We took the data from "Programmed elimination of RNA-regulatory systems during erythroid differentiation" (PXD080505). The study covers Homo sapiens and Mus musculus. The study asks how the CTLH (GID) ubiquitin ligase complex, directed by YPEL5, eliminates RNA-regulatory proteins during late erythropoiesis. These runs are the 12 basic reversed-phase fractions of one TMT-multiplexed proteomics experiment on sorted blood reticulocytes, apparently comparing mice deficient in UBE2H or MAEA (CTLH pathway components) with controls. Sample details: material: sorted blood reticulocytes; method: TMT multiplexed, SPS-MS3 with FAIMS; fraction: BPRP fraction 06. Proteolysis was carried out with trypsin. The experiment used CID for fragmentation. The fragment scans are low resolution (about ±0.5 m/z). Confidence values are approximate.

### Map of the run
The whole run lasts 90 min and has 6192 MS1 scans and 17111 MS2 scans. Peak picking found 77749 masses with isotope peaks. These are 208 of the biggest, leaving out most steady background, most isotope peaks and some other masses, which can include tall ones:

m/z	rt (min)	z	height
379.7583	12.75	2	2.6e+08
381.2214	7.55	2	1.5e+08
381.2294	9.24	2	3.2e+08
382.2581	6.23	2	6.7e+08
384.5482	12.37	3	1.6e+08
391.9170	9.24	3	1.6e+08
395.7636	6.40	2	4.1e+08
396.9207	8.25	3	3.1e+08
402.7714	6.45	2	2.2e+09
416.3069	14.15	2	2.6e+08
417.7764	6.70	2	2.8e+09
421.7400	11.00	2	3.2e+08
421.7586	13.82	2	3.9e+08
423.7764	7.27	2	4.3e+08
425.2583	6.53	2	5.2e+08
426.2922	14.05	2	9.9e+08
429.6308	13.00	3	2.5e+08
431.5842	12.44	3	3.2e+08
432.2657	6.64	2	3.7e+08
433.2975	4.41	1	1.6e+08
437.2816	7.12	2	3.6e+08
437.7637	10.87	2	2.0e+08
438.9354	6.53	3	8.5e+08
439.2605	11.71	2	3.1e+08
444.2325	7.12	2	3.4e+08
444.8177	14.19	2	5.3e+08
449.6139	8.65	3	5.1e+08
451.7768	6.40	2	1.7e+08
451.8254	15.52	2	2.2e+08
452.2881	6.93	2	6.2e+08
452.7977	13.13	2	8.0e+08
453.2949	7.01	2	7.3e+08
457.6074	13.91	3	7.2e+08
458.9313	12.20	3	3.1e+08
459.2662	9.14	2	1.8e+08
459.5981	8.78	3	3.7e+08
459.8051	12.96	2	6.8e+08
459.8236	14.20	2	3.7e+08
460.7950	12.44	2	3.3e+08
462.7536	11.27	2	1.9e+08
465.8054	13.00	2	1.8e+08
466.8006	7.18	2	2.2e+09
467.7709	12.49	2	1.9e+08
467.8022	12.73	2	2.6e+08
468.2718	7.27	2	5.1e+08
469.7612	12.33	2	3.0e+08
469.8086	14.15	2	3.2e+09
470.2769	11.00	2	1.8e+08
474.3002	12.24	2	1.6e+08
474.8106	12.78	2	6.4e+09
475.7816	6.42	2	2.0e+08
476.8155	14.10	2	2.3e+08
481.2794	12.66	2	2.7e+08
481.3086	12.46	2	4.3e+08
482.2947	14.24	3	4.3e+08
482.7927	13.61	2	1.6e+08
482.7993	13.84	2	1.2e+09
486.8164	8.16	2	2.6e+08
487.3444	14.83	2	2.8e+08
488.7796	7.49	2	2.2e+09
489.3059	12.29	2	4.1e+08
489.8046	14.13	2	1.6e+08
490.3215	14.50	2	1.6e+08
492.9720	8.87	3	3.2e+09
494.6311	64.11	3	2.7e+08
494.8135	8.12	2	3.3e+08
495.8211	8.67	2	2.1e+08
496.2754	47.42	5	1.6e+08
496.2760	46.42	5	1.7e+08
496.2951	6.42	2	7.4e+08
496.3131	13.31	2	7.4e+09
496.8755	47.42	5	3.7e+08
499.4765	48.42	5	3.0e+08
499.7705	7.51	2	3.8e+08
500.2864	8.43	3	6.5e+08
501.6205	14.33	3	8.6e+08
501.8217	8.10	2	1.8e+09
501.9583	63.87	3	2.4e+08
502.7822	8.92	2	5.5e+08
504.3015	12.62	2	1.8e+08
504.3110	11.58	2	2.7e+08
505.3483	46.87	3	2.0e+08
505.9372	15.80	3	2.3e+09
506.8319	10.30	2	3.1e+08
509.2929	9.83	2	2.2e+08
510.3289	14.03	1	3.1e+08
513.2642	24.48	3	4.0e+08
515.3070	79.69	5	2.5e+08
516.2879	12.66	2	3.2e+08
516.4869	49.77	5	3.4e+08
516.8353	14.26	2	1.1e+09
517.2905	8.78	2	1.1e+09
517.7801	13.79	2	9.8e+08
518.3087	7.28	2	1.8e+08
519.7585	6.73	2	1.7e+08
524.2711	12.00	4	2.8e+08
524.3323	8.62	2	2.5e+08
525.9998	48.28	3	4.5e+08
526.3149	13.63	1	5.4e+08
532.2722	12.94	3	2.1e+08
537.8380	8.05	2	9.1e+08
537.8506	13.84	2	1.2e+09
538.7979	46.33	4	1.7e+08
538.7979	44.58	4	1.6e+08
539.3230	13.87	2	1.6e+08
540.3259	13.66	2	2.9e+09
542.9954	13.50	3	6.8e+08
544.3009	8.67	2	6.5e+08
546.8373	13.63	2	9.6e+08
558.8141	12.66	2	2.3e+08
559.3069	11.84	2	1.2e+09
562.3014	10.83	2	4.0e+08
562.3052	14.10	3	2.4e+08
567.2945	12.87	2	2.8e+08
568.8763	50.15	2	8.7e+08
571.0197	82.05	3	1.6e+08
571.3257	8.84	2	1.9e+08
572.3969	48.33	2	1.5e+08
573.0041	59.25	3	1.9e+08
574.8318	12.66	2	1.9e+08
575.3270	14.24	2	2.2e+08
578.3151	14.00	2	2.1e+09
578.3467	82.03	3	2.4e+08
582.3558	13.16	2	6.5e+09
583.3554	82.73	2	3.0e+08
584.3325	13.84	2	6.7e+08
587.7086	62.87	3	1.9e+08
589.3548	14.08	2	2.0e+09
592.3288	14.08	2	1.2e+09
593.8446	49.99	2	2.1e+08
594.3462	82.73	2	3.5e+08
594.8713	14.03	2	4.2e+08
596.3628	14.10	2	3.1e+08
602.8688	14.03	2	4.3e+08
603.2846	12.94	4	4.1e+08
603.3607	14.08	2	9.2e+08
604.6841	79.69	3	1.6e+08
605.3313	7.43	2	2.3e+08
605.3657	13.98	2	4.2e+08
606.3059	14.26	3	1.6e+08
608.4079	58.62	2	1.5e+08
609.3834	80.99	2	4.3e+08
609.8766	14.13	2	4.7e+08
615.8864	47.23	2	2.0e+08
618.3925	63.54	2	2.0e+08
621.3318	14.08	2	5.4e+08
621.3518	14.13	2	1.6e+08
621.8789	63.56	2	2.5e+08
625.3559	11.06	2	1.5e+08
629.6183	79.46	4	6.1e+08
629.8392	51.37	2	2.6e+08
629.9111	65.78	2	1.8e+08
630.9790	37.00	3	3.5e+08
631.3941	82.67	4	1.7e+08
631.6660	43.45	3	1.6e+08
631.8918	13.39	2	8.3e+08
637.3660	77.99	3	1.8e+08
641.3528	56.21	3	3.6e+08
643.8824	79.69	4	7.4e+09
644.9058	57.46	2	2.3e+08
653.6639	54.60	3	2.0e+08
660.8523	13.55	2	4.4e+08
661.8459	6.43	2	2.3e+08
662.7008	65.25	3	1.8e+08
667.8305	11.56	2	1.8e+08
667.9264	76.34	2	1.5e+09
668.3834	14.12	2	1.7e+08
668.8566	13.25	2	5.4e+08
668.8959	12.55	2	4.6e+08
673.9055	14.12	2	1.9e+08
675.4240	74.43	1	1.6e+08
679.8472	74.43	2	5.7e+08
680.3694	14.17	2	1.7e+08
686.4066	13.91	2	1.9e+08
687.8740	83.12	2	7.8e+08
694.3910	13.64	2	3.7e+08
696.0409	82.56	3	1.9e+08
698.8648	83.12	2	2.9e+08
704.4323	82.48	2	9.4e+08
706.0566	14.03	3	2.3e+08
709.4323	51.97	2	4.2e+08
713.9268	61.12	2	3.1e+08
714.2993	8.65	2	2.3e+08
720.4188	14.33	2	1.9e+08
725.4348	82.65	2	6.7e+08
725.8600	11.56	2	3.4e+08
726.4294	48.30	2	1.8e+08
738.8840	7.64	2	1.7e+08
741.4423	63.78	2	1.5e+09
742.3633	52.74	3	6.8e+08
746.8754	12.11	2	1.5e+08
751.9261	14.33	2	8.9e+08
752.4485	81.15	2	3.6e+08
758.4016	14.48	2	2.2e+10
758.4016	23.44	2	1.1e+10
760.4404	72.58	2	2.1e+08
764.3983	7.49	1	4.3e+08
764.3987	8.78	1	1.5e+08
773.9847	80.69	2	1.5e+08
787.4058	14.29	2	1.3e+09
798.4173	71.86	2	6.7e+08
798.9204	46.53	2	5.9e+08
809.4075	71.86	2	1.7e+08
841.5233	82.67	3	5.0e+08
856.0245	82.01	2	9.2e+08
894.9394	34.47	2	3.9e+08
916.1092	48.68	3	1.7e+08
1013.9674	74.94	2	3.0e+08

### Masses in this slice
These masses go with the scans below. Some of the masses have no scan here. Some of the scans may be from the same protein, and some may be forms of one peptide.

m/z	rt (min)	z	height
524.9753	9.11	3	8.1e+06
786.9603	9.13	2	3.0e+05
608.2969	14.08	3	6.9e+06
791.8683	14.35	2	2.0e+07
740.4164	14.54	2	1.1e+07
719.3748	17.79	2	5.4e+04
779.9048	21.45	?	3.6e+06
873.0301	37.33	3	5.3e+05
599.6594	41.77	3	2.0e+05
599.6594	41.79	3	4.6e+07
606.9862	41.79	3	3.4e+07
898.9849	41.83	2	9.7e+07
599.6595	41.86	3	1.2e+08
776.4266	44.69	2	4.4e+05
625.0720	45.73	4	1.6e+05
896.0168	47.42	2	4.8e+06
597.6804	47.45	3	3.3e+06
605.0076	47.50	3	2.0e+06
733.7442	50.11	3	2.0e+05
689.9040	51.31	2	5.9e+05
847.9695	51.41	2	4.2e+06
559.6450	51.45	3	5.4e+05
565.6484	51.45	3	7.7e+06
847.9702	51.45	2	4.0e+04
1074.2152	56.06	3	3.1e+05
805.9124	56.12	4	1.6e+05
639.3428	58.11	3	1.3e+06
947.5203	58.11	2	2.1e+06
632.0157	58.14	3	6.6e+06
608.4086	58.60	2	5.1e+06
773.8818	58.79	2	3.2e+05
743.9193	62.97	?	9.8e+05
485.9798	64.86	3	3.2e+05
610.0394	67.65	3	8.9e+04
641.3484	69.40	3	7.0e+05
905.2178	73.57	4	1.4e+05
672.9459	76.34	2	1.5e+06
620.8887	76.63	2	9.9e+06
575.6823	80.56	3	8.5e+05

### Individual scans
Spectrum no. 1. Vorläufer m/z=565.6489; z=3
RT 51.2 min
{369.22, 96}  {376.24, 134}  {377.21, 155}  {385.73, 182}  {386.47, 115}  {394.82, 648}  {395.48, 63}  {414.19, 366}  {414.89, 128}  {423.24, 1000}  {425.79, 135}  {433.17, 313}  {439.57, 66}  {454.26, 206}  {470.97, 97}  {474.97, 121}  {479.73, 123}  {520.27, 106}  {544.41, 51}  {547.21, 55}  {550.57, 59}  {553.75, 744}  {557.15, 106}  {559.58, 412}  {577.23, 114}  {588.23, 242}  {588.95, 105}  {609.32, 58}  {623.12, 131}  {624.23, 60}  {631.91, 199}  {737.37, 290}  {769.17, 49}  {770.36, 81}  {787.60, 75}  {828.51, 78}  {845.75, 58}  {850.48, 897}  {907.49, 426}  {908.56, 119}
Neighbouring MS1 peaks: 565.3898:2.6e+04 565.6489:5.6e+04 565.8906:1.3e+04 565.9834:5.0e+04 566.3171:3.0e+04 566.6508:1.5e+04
Candidate sequences:
#1 (tmt)-FSC(cam)IIGPNGSGK(tmt), 0.99
Protein: Structural maintenance of chromosomes protein 4 (Smc4, Q8CG47)
Fragment annotation: y1 = 376.24 | b1 = 377.21 | y6-H2O^2+ = 385.73 | y6^2+ = 394.82 | y7^2+ = 423.24 | y2 = 433.17 | b6^2+ = 454.26 | y8^2+ = 479.73 | y3 = 520.27 | y4 = 577.23 | b9^2+ = 588.23 | b10^2+ = 631.91 | b4 = 737.37 | y6-H2O = 770.36 | y7-NH3 = 828.51 | b5 = 850.48 | b6 = 907.49 | b6 iso1 = 908.56

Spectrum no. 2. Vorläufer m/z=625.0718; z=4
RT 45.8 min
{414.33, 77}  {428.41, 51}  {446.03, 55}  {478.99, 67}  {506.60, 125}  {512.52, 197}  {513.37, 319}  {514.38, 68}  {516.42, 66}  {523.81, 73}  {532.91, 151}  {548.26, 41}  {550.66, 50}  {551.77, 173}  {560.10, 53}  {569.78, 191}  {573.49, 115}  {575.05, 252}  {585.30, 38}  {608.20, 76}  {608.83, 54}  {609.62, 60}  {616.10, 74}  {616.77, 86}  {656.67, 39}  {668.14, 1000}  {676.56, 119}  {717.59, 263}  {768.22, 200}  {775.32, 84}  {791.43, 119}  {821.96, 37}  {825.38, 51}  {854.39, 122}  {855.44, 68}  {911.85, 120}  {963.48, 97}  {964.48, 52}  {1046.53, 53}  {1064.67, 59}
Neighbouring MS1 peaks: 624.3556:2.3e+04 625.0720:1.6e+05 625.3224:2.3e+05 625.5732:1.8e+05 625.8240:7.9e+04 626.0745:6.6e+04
Candidate sequences:
#1 (tmt)-ALVYDGDTVSVHRPSFYADR, 0.99
Protein: Phosphatidylinositol 4-phosphate 5-kinase type-1 beta (Pip5k1b, P70181)
Fragment annotation: b2 = 414.33 | y13^3+ = 512.52 | b3 = 513.37 | b3 iso1 = 514.38 | b8^2+ = 532.91 | y15^3+ = 569.78 | b10-H2O^2+ = 616.77 | y11^2+ = 668.14 | b4 = 676.56 | y12^2+ = 717.59 | y13^2+ = 768.22 | b19^3+ = 775.32 | b5 = 791.43 | b13^2+ = 821.96 | y14^2+ = 825.38 | y15^2+ = 854.39 | y16^2+ = 911.85 | b7 = 963.48 | b7 iso1 = 964.48 | b8-H2O = 1046.53 | b8 = 1064.67

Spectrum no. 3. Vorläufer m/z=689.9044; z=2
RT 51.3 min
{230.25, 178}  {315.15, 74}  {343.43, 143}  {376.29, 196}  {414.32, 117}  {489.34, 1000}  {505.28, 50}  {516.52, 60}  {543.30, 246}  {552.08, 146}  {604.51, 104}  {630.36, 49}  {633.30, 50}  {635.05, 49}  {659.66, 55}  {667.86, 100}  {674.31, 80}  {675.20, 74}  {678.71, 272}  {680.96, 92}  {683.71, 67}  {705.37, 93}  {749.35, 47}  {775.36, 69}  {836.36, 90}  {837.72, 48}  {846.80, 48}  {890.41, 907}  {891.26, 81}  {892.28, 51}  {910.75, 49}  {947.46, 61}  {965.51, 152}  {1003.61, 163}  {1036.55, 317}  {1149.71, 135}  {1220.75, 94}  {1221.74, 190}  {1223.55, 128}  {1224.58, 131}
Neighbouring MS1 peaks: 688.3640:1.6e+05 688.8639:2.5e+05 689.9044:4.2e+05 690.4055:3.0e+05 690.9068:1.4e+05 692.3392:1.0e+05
Candidate sequences:
#1 (tmt)-IAEMTDIK(tmt), 0.99
Protein: Presequence protease, mitochondrial (Pitrm1, Q8K411)
Fragment annotation: a1 = 315.15 | b1 = 343.43 | y1 = 376.29 | b2 = 414.32 | y2 = 489.34 | b3 = 543.30 | y3 = 604.51 | b4 = 674.31 | p-H2O^2+ = 680.96 | y4 = 705.37 | b5 = 775.36 | y5 = 836.36 | b6 = 890.41 | b6 iso1 = 891.26 | y6-H2O = 947.46 | y6 = 965.51 | b7 = 1003.61 | y7 = 1036.55

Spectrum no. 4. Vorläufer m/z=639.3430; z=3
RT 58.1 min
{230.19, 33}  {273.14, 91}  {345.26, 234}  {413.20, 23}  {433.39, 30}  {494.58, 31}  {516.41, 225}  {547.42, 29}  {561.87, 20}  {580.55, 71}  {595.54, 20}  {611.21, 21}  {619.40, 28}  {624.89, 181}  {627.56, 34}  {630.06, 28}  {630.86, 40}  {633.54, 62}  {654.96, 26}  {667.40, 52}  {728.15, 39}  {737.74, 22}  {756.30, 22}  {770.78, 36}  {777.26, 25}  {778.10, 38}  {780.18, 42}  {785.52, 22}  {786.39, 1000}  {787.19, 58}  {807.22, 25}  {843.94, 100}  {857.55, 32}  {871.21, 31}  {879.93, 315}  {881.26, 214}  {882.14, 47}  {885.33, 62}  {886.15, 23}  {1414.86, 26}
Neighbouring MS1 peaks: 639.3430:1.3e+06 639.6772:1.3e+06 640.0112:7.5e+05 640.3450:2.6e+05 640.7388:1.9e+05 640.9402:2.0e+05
Candidate sequences: none found

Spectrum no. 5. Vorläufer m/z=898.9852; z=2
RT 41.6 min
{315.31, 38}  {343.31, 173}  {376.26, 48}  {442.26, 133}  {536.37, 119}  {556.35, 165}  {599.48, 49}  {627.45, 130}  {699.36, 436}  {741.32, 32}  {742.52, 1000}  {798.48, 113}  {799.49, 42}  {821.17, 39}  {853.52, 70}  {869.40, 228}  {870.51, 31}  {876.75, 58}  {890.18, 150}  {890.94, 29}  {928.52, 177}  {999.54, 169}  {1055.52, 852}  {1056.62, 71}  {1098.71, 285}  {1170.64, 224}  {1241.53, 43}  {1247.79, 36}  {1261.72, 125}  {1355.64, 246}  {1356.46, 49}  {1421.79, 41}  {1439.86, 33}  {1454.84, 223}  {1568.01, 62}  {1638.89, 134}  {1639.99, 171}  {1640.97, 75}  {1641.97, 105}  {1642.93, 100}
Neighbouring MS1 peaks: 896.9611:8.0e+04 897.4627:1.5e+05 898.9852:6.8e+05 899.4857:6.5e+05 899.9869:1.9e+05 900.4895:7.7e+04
Candidate sequences:
#1 (tmt)-LVNADGEAVYC(cam)K(tmt), 0.99
Protein: Catalase (Cat, P24270)
Fragment annotation: a1 = 315.31 | b1 = 343.31 | y1 = 376.26 | b2 = 442.26 | y2 = 536.37 | b3 = 556.35 | a4 = 599.48 | b4 = 627.45 | y3 = 699.36 | b5 = 742.52 | y4 = 798.48 | b6 = 799.49 | y5 = 869.40 | y5 iso1 = 870.51 | p-H2O^2+ = 890.18 | b7 = 928.52 | b8 = 999.54 | y7 = 1055.52 | y7 iso1 = 1056.62 | b9 = 1098.71 | y8 = 1170.64 | y9 = 1241.53 | b10 = 1261.72 | y10 = 1355.64 | y10 iso1 = 1356.46 | b11 = 1421.79 | y11 = 1454.84

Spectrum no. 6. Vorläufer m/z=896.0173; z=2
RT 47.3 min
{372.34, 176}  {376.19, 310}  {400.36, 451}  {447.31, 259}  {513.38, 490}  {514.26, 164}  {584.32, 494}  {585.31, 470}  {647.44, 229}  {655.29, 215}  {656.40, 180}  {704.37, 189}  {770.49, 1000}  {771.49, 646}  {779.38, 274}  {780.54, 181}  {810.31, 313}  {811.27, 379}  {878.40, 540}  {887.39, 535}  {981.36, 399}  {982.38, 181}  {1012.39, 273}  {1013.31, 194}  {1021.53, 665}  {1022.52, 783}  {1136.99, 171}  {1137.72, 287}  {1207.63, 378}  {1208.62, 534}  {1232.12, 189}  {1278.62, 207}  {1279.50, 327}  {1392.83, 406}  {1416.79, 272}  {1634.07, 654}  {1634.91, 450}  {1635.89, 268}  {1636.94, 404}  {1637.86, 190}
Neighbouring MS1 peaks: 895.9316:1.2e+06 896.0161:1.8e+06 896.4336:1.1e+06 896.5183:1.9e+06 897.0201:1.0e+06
Candidate sequences:
#1 (tmt)-GILAADESTGSIAK(tmt), 0.99
Protein: Fructose-bisphosphate aldolase A (Aldoa, P05064)
Fragment annotation: a2 = 372.34 | y1 = 376.19 | b2 = 400.36 | y2 = 447.31 | b3 = 513.38 | b3 iso1 = 514.26 | b4 = 584.32 | y4 = 647.44 | b5 = 655.29 | y5 = 704.37 | b6 = 770.49 | b6 iso1 = 771.49 | p-H2O^2+ = 887.39 | y8 = 1021.53 | y10 = 1207.63 | y11 = 1278.62

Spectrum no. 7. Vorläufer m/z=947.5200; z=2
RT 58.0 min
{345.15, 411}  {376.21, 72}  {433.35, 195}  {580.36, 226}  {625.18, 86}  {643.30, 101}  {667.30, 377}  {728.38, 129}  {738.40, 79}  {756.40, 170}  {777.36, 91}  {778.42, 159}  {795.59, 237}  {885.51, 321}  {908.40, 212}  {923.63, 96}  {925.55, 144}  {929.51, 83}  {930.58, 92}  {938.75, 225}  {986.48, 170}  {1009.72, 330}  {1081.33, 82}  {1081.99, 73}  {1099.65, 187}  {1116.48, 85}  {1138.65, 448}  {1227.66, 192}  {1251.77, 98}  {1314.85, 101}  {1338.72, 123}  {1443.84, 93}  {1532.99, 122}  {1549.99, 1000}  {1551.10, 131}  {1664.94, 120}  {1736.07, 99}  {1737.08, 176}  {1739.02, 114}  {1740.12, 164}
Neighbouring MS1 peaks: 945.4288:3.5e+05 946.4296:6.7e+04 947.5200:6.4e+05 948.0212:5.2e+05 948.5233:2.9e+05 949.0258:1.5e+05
Candidate sequences:
#1 (tmt)-DPNSIETLQSFGK(tmt), 0.99
Protein: Presequence protease, mitochondrial (Pitrm1, Q8K411)
Fragment annotation: b1 = 345.15 | y1 = 376.21 | y2 = 433.35 | y3 = 580.36 | b4 = 643.30 | y4 = 667.30 | a5 = 728.38 | b5-H2O = 738.40 | b5 = 756.40 | y5-NH3 = 778.42 | y5 = 795.59 | b6 = 885.51 | p-H2O^2+ = 938.75 | b7 = 986.48 | y7 = 1009.72 | b8 = 1099.65 | y8 = 1138.65 | b9 = 1227.66 | y9 = 1251.77 | y10 = 1338.72 | b11-H2O = 1443.84 | y12 = 1549.99 | y12 iso1 = 1551.10

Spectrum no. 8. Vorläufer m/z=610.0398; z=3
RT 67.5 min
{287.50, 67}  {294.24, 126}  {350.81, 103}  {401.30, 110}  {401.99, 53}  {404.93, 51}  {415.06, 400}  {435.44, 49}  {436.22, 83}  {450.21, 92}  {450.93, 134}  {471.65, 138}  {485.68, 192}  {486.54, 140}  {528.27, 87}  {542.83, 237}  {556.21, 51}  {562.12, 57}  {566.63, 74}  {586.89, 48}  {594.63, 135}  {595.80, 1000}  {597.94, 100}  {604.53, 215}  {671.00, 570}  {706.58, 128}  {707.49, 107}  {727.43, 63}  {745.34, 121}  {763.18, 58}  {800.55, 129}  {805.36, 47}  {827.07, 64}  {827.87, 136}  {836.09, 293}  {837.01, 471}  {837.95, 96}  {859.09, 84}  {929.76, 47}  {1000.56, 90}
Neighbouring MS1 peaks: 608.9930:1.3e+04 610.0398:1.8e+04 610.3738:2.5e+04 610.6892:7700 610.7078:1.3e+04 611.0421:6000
Candidate sequences:
#1 (tmt)-K(tmt)LQAALEQALER, 0.99
Protein: DENN domain-containing protein 2B (Dennd2b, Q924W7)
Fragment annotation: b1^2+ = 294.24 | b2^2+ = 350.81 | b3^2+ = 415.06 | b4^2+ = 450.21 | b5^2+ = 485.68 | b6^2+ = 542.83 | b7-H2O^2+ = 597.94 | b8^2+ = 671.00 | b9^2+ = 706.58 | y6-H2O = 727.43 | y6 = 745.34 | b10^2+ = 763.18 | a3 = 800.55 | b11^2+ = 827.87 | y9 = 1000.56

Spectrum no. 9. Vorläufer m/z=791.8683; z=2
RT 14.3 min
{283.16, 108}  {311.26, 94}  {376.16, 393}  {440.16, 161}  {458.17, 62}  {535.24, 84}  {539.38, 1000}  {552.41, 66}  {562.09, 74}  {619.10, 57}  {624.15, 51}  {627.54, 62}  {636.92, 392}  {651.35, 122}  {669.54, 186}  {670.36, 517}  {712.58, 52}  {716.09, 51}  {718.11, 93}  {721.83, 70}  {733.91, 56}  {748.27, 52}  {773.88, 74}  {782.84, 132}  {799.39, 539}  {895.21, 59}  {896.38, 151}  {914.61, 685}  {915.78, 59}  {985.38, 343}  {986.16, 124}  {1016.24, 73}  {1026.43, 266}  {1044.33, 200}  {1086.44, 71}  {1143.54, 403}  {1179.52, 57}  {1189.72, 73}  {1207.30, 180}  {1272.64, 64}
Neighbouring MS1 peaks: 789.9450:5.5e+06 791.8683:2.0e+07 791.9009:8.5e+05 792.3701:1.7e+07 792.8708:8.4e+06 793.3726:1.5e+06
Candidate sequences:
#1 FYEGTADEMYK(tmt), 0.99
Protein: Hydroxyacylglutathione hydrolase, mitochondrial (Hagh, Q99KB8)
Fragment annotation: a2 = 283.16 | b2 = 311.26 | y1 = 376.16 | b3 = 440.16 | y2 = 539.38 | y9^2+ = 636.92 | b6-H2O = 651.35 | b6 = 669.54 | y3 = 670.36 | p-H2O^2+ = 782.84 | y4 = 799.39 | b8-H2O = 895.21 | y5-H2O = 896.38 | y5 = 914.61 | y5 iso1 = 915.78 | y6 = 985.38 | b9-H2O = 1026.43 | b9 = 1044.33 | y7 = 1086.44 | y8 = 1143.54 | a10 = 1179.52 | b10 = 1207.30 | y9 = 1272.64

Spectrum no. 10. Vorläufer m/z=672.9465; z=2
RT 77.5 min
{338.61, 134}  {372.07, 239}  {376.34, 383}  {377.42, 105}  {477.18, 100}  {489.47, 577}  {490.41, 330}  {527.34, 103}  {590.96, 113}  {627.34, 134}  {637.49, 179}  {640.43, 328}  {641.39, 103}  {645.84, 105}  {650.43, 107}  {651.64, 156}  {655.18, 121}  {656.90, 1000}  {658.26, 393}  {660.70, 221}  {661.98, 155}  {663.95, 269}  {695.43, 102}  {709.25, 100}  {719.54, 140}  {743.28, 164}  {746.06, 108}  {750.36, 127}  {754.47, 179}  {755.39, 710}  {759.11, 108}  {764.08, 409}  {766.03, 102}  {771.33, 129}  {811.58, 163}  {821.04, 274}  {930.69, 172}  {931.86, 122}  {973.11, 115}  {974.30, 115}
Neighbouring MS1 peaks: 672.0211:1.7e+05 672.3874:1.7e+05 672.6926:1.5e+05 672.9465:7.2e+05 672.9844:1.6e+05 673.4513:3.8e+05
Candidate sequences:
#1 (tmt)-ALLVELTK(tmt), 0.95
Protein: Helicase POLQ-like (Helq, Q2VPA6)
Fragment annotation: y1 = 376.34 | y1 iso1 = 377.42 | y2 = 477.18 | b3 = 527.34 | p-H2O^2+ = 663.95 | y4 = 719.54 | b5 = 755.39

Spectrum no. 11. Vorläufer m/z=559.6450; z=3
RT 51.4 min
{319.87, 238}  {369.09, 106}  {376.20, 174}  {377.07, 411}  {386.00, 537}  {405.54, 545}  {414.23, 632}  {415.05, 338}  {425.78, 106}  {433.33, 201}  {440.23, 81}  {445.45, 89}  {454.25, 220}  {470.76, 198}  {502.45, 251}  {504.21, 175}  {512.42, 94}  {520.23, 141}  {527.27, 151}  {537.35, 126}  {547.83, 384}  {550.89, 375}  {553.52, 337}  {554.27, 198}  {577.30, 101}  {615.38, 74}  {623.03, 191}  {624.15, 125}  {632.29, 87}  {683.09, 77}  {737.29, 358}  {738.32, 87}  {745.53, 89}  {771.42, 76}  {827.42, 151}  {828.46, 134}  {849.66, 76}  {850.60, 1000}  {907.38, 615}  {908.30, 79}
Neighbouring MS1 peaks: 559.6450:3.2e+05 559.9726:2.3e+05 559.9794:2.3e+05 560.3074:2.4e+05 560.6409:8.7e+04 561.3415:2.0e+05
Candidate sequences: not identified

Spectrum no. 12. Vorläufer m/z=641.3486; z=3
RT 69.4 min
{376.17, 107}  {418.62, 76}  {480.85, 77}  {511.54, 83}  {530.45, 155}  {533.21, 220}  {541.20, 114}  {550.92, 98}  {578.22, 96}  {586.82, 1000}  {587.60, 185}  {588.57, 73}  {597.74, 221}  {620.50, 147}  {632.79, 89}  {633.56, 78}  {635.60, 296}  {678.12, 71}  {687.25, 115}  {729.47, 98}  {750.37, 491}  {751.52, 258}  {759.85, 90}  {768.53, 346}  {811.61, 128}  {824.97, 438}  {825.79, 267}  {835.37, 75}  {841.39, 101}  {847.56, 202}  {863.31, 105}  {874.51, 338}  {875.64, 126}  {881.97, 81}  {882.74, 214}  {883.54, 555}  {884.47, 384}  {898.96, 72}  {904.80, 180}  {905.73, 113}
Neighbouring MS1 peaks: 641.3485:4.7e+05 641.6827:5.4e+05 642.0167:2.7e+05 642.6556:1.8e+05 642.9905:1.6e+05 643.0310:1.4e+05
Candidate sequences:
#1 (tmt)-AANNGALPPDLSYIVR and a sodium ion in place of a proton (+21.982 Da), position not fixed by the fragments, 0.40
Protein: Cytochrome c1, heme protein, mitochondrial (Cyc1, Q9D0M3), if the peptide is right
Fragment annotation: y9^2+ = 541.20 | b10^2+ = 586.82 | y10^2+ = 597.74 | p-H2O^3+ = 635.60 | b12-H2O^2+ = 678.12 | b12^2+ = 687.25 | y6 = 750.37 | y6 iso1 = 751.52 | b13^2+ = 768.53 | y15^2+ = 811.61 | b14^2+ = 824.97 | b7 = 841.39 | b15^2+ = 874.51

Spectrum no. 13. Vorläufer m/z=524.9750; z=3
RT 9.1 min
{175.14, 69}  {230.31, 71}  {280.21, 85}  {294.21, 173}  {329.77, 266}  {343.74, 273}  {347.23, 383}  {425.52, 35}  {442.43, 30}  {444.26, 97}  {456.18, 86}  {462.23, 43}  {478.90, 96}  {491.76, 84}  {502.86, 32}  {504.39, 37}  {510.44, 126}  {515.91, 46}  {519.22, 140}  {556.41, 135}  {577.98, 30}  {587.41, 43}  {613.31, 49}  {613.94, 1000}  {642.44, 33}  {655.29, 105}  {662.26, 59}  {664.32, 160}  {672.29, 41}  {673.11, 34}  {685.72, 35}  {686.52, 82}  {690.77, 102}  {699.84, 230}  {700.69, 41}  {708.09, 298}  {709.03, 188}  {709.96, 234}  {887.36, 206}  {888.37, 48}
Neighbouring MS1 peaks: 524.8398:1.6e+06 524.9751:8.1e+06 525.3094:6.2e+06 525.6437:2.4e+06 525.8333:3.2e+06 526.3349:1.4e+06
Candidate sequences:
#1 (tmt)-K(tmt)VPQAEDTAR, 0.99
Protein: MAD2L1-binding protein (Mad2l1bp, Q9DCX1)
Fragment annotation: y1 = 175.14 | b1^2+ = 294.21 | b2^2+ = 343.74 | y3 = 347.23 | y8^2+ or y4-H2O = 444.26 | b4^2+ = 456.18 | y4 = 462.23 | b5^2+ = 491.76 | p-H2O^3+ = 519.22 | b6^2+ = 556.41 | b1 = 587.41 | b7^2+ = 613.94 | y6 = 662.26 | b8^2+ = 664.32 | b2 = 686.52 | b9^2+ = 699.84 | y8 = 887.36 | y8 iso1 = 888.37

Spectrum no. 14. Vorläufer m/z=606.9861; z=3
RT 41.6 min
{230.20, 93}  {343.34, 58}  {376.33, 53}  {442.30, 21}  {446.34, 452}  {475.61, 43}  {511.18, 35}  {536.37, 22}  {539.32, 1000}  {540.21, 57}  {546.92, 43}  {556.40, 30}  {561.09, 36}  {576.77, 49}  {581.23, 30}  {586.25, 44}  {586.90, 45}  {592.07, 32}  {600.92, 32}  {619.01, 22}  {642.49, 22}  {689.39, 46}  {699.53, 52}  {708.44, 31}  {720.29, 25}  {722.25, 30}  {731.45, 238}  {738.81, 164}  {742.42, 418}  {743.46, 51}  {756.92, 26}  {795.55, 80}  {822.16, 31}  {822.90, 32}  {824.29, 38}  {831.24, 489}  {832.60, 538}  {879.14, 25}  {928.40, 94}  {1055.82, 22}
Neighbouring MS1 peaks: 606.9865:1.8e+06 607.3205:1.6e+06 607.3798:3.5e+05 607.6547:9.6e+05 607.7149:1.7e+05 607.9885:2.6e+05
Candidate sequences: no peptide assigned

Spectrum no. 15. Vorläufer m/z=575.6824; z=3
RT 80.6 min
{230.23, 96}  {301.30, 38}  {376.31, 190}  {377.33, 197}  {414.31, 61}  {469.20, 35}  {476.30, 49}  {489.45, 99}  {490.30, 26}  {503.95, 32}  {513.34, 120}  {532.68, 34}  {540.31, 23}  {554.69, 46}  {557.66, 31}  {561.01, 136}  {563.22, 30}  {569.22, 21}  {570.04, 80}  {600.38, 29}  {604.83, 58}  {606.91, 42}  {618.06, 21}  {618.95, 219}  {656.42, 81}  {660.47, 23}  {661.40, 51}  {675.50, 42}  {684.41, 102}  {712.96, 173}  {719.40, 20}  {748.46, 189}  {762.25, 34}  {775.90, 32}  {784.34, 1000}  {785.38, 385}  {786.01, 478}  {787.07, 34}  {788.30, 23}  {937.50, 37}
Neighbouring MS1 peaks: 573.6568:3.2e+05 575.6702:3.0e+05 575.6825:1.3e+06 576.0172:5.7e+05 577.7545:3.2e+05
Candidate sequences: unidentified

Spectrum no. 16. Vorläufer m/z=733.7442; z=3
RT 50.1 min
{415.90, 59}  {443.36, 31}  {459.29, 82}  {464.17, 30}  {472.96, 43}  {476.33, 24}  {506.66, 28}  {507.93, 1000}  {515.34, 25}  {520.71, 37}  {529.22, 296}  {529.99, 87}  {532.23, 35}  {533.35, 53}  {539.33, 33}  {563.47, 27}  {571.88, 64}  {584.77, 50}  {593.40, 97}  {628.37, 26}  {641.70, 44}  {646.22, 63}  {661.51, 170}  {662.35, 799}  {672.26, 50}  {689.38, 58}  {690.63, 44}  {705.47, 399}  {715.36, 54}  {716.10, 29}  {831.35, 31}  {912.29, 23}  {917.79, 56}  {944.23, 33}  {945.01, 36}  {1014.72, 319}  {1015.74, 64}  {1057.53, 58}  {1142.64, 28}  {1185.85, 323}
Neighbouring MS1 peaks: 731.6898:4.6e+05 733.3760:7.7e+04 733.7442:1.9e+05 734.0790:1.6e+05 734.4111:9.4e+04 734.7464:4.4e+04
Candidate sequences:
#1 (tmt)-AAASGNENIQPPPLAYK(tmt), 0.90
Protein: Rab3 GTPase-activating protein non-catalytic subunit (Rab3gap2, Q8BMG7)
Fragment annotation: b3 = 443.36 | y6^2+ = 459.29 | b8^2+ = 472.96 | y7^2+ = 507.93 | b9^2+ = 529.22 | y2 = 539.33 | y8^2+ = 571.88 | b10^2+ or y3-NH3 = 593.40 | y4-H2O = 705.47 | y6 = 917.79 | y7 = 1014.72 | y7 iso1 = 1015.74 | b9 = 1057.53 | y8 = 1142.64 | b10 = 1185.85

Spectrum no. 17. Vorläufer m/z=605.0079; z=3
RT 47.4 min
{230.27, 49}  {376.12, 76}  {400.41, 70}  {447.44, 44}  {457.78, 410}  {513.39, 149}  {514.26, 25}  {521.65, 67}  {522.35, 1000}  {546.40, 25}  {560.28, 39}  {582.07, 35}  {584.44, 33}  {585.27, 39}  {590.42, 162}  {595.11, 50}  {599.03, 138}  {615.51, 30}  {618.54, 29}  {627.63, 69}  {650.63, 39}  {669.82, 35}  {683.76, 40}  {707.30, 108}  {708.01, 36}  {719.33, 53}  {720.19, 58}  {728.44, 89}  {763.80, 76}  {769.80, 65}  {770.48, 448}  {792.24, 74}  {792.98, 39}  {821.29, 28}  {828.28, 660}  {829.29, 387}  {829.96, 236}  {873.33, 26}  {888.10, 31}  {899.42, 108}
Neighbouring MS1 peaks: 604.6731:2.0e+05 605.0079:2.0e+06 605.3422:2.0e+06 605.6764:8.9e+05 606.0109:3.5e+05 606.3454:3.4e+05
Candidate sequences: not identified

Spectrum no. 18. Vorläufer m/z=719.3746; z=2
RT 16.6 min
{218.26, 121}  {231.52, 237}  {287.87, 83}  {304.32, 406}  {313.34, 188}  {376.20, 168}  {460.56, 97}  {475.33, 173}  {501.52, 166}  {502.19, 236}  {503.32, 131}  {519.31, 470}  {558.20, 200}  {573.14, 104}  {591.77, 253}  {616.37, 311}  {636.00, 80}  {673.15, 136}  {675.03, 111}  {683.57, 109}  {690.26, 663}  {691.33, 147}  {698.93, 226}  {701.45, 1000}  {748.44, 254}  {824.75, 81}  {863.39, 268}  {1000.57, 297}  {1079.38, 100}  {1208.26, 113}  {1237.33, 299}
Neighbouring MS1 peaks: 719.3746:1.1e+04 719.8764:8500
Candidate sequences: not identified

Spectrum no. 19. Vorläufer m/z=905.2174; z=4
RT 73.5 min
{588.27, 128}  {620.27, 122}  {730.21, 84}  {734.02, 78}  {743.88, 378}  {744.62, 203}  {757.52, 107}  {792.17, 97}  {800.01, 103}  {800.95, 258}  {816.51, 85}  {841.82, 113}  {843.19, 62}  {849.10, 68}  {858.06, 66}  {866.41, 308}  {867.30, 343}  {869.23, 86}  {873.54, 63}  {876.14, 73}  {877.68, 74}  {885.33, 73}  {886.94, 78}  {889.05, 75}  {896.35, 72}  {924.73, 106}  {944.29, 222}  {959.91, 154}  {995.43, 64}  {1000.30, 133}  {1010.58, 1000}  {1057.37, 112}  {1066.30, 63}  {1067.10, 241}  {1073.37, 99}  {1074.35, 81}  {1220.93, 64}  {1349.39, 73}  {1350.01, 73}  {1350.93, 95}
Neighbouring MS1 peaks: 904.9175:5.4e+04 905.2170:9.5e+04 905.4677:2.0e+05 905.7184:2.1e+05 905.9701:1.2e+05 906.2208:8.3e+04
Candidate sequences:
#1 (tmt)-ASLSPDASDFEHITADTPSRPLSATSNPFK(tmt), 0.90
Protein: Isoform 4 of Cytospin-B (Specc1, Q5SXY1-3) (or a close relative)
Fragment annotation: b4 = 588.27 | y3 = 620.27 | b12^2+ = 743.88 | y20^3+ or b13^2+ = 800.01 | y21^3+ = 849.10 | y14^2+ = 866.41 | b16^2+ = 944.29 | y16^2+ = 959.91 | b27^3+ = 1000.30 | y18^2+ = 1066.30 | b9 = 1073.37 | b9 iso1 = 1074.35 | b11 = 1349.39

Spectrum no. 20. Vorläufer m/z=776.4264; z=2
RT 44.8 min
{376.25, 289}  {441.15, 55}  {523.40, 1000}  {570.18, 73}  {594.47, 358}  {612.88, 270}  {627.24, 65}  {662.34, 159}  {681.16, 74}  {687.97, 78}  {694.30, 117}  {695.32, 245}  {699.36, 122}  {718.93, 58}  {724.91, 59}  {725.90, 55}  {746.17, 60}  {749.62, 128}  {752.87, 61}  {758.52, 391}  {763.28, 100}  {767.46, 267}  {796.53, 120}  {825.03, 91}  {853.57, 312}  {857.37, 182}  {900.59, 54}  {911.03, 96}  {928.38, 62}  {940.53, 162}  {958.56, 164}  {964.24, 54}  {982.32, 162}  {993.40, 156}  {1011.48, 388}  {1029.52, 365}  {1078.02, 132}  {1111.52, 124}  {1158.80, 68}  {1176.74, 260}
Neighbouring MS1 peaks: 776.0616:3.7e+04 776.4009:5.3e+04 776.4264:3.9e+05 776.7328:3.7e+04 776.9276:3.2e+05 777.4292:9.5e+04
Candidate sequences:
#1 EVVLEEGTTAFK(tmt), 0.99
Protein: Platelet glycoprotein 4 (Cd36, Q08857)
Fragment annotation: y1 = 376.25 | b4 = 441.15 | y2 = 523.40 | b5 = 570.18 | y3 = 594.47 | y9^2+ = 612.88 | y10^2+ = 662.34 | b6-H2O = 681.16 | y4 = 695.32 | b6 = 699.36 | p-H2O^2+ = 767.46 | y5 = 796.53 | y6 = 853.57 | b8 = 857.37 | b9-H2O = 940.53 | b9 = 958.56 | y7 = 982.32 | b10-H2O = 1011.48 | b10 = 1029.52 | y8 = 1111.52 | b11 = 1176.74

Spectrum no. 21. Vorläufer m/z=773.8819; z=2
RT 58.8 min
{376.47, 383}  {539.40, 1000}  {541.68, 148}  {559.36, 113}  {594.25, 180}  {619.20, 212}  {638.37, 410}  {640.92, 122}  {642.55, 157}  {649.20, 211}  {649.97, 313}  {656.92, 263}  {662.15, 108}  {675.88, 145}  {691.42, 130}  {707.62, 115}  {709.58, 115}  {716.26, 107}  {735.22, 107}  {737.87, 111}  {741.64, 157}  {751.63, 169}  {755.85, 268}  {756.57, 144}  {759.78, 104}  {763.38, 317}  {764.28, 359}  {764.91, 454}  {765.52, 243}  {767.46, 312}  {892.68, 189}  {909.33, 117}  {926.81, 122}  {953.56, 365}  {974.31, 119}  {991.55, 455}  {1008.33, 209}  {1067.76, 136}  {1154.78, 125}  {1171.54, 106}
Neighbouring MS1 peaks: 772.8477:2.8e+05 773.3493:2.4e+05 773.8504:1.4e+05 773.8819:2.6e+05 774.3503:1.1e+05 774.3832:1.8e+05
Candidate sequences:
#1 SFMNNWEVYK(tmt), 0.99
Protein: ATP-dependent 6-phosphofructokinase, muscle type (Pfkm, P47857)
Fragment annotation: y1 = 376.47 | y2 = 539.40 | b5 = 594.25 | y3 = 638.37 | y8^2+ = 656.92 | p-H2O^2+ = 764.91 | y4 = 767.46 | b7 = 909.33 | y5 = 953.56 | b8 = 1008.33 | b9 = 1171.54

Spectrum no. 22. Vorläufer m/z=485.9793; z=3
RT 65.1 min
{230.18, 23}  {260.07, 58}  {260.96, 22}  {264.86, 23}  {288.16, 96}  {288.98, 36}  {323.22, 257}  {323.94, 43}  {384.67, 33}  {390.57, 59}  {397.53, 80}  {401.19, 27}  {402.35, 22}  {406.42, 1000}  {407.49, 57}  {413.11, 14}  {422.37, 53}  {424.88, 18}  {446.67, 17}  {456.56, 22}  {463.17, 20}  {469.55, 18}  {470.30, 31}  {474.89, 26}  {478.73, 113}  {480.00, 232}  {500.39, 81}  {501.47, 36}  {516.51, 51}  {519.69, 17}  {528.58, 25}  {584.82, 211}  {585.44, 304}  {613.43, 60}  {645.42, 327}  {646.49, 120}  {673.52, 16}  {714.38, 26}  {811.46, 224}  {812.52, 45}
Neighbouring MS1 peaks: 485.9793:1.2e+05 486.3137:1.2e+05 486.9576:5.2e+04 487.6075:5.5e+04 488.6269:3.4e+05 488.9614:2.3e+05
Candidate sequences:
#1 TWK(tmt)PTLVILR, 0.99
Protein: Actin-related protein 2/3 complex subunit 1B (Arpc1b, Q9WV32)
Fragment annotation: a2 = 260.07 | y2 or b2 = 288.16 | b3^2+ = 323.22 | y7-H2O^2+ = 397.53 | y3 = 401.19 | y7^2+ = 406.42 | b5^2+ = 422.37 | b6^2+ = 478.73 | p-H2O^3+ = 480.00 | y4 = 500.39 | y4 iso1 = 501.47 | b8^2+ or y8^2+ = 584.82 | y5 = 613.43 | b3 = 645.42 | b3 iso1 = 646.49 | y7 = 811.46 | y7 iso1 = 812.52

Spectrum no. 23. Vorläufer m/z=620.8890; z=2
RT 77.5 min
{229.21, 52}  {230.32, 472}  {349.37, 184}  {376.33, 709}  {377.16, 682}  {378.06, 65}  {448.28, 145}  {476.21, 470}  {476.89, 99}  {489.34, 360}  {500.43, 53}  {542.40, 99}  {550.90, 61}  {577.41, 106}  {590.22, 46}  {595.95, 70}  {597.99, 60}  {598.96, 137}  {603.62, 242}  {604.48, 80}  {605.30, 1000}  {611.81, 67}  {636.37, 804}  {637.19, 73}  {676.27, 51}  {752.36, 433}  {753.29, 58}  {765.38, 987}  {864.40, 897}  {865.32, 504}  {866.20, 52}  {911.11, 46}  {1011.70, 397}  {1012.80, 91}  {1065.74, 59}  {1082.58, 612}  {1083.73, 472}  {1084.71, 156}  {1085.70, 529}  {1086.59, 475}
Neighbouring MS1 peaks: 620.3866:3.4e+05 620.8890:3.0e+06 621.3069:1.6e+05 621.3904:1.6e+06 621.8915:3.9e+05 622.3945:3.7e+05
Candidate sequences: unknown

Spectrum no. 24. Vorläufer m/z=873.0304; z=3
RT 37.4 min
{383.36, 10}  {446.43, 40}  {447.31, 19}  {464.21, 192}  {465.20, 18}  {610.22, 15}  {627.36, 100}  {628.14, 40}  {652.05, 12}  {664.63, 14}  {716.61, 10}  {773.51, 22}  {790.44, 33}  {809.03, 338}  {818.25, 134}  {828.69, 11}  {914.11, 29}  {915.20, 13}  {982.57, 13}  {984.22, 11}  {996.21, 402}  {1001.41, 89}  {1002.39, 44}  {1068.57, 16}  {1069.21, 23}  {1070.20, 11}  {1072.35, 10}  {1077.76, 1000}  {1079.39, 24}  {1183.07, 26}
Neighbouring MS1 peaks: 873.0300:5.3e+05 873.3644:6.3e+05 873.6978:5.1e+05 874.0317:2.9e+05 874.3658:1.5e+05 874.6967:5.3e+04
Candidate sequences:
#1 (tmt)-DGPM(ox)C(cam)MHDNQGGAPNYYPNSF, 0.50
#2 (tmt)-DGPMC(cam)M(ox)HDNQGGAPNYYPNSF, 0.35
Localization is not certain.
Protein: Catalase (Cat, P24270)
Fragment annotation (best match): y4-H2O = 446.43 | y4 = 464.21 | y4 iso1 = 465.20 | y5 = 627.36 | y6 = 790.44 | b13^2+ = 809.03 | b16^2+ = 996.21 | y8 = 1001.41 | y8 iso1 = 1002.39 | b17^2+ = 1077.76 | b19^2+ = 1183.07

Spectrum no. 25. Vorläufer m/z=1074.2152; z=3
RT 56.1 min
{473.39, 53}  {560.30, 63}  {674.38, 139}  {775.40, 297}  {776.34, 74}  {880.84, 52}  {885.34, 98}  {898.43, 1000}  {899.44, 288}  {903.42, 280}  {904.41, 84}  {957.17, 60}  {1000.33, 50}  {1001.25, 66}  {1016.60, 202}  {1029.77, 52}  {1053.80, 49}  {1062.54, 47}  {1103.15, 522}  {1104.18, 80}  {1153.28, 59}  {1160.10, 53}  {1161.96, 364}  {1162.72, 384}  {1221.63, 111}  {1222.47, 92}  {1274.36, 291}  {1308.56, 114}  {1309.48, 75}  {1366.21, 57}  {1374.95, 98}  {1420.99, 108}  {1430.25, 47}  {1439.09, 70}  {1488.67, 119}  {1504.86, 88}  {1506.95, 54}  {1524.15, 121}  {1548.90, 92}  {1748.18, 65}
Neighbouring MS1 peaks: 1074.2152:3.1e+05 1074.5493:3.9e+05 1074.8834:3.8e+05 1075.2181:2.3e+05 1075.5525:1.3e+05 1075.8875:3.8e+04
Candidate sequences:
#1 (tmt)-PVQDTQPPESPVENSEQLLQTNSGAVAR, 0.90
Protein: Mitochondrial antiviral-signaling protein (Mavs, Q8VCF0)
Fragment annotation: y5 = 473.39 | y6 = 560.30 | y7 = 674.38 | y8 = 775.40 | y8 iso1 = 776.34 | b6 = 898.43 | b6 iso1 = 899.44 | y9 = 903.42 | y9 iso1 = 904.41 | y18^2+ = 957.17 | y19^2+ = 1000.33 | y10 = 1016.60 | b18^2+ = 1103.15 | y22-H2O^2+ = 1153.28 | y22^2+ = 1161.96 | b9 = 1221.63 | b9 iso1 = 1222.47 | b21^2+ = 1274.36 | b10 = 1308.56 | b10 iso1 = 1309.48 | b23^2+ = 1374.95 | b26^2+ = 1488.67 | b12 = 1504.86 | b27^2+ = 1524.15

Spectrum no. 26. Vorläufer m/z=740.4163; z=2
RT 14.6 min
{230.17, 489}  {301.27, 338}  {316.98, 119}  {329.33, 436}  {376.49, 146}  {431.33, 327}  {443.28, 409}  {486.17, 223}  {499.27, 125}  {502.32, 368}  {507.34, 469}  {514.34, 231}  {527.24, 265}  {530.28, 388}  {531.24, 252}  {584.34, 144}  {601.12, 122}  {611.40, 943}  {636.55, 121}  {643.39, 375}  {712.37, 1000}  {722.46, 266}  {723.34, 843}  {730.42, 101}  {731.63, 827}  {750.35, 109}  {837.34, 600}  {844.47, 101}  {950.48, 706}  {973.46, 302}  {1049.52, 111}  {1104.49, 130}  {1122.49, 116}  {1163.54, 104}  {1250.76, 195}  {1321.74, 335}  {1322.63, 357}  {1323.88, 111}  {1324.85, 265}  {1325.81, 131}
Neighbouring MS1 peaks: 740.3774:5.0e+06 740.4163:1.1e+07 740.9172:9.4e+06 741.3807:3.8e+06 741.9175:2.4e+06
Candidate sequences:
#1 (tmt)-SNVLSNEMK(tmt), 0.99
Protein: Structural maintenance of chromosomes protein 4 (Smc4, Q8CG47)
Fragment annotation: b1 = 316.98 | b2 = 431.33 | a3 = 502.32 | y2 = 507.34 | b3 = 530.28 | b4 = 643.39 | b5-H2O = 712.37 | b5 = 730.42 | p-H2O^2+ = 731.63 | y4 = 750.35 | y5 = 837.34 | b6 = 844.47 | y6 = 950.48 | b7 = 973.46 | y7 = 1049.52 | b8 = 1104.49 | y8 = 1163.54

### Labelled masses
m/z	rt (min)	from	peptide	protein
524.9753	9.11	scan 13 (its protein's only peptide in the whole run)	(tmt)-K(tmt)VPQAEDTAR	Mad2l1bp (rests on one peptide)
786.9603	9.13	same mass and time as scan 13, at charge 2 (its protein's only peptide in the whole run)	(tmt)-K(tmt)VPQAEDTAR	Mad2l1bp (rests on one peptide)
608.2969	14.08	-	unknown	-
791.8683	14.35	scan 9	FYEGTADEMYK(tmt)	Hagh
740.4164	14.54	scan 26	(tmt)-SNVLSNEMK(tmt)	Smc4
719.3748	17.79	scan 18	unknown	-
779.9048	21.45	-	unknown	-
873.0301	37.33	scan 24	(tmt)-DGPM(ox)C(cam)MHDNQGGAPNYYPNSF (site uncertain)	Cat
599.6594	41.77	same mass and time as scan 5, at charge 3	(tmt)-LVNADGEAVYC(cam)K(tmt)	Cat
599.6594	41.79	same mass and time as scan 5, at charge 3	(tmt)-LVNADGEAVYC(cam)K(tmt)	Cat
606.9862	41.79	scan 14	unknown	-
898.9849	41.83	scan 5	(tmt)-LVNADGEAVYC(cam)K(tmt)	Cat
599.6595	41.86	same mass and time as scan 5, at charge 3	(tmt)-LVNADGEAVYC(cam)K(tmt)	Cat
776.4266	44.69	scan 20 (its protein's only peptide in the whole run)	EVVLEEGTTAFK(tmt)	Cd36 (rests on one peptide)
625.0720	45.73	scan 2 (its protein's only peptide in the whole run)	(tmt)-ALVYDGDTVSVHRPSFYADR	Pip5k1b (rests on one peptide)
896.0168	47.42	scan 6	(tmt)-GILAADESTGSIAK(tmt)	Aldoa
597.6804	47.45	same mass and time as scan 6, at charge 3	(tmt)-GILAADESTGSIAK(tmt)	Aldoa
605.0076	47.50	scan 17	unknown	-
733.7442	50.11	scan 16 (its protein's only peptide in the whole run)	(tmt)-AAASGNENIQPPPLAYK(tmt)	Rab3gap2 (rests on one peptide)
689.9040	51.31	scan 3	(tmt)-IAEMTDIK(tmt)	Pitrm1
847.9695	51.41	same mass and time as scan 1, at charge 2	(tmt)-FSC(cam)IIGPNGSGK(tmt)	Smc4
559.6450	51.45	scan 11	unknown	-
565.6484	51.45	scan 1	(tmt)-FSC(cam)IIGPNGSGK(tmt)	Smc4
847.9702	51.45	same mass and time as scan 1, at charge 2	(tmt)-FSC(cam)IIGPNGSGK(tmt)	Smc4
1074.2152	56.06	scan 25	(tmt)-PVQDTQPPESPVENSEQLLQTNSGAVAR	Mavs
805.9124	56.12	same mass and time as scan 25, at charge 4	(tmt)-PVQDTQPPESPVENSEQLLQTNSGAVAR	Mavs
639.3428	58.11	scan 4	unknown	-
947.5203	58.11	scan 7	(tmt)-DPNSIETLQSFGK(tmt)	Pitrm1
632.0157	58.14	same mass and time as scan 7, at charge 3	(tmt)-DPNSIETLQSFGK(tmt)	Pitrm1
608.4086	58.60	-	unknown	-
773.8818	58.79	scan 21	SFMNNWEVYK(tmt)	Pfkm
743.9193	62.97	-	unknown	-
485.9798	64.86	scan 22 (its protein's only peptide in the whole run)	TWK(tmt)PTLVILR	Arpc1b (rests on one peptide)
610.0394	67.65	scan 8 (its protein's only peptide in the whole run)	(tmt)-K(tmt)LQAALEQALER	Dennd2b (rests on one peptide)
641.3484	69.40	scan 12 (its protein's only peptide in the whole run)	(tmt)-AANNGALPPDLSYIVR plus a sodium ion in place of a proton (+21.982 Da), site not determined (only a guess)	Cyc1, if the peptide is right (rests on one peptide)
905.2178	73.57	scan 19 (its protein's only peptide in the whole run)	(tmt)-ASLSPDASDFEHITADTPSRPLSATSNPFK(tmt)	Specc1 (or a close relative) (rests on one peptide)
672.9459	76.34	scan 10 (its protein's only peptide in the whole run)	(tmt)-ALLVELTK(tmt)	Helq (rests on one peptide)
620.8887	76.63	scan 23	unknown	-
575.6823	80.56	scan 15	unknown	-

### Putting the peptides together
- Scans 1 and 26: 2 peptides of Structural maintenance of chromosomes protein 4 (Smc4, Q8CG47). These scans cover residues 106-117 and 353-361 of its 1286 residues.
- Scans 3 and 7: 2 peptides of Presequence protease, mitochondrial (Pitrm1, Q8K411). These scans cover residues 752-759 and 924-936 of its 1036 residues.
- Scans 5 and 24: 2 peptides of Catalase (Cat, P24270). These scans cover residues 222-233 and 389-409 of its 527 residues.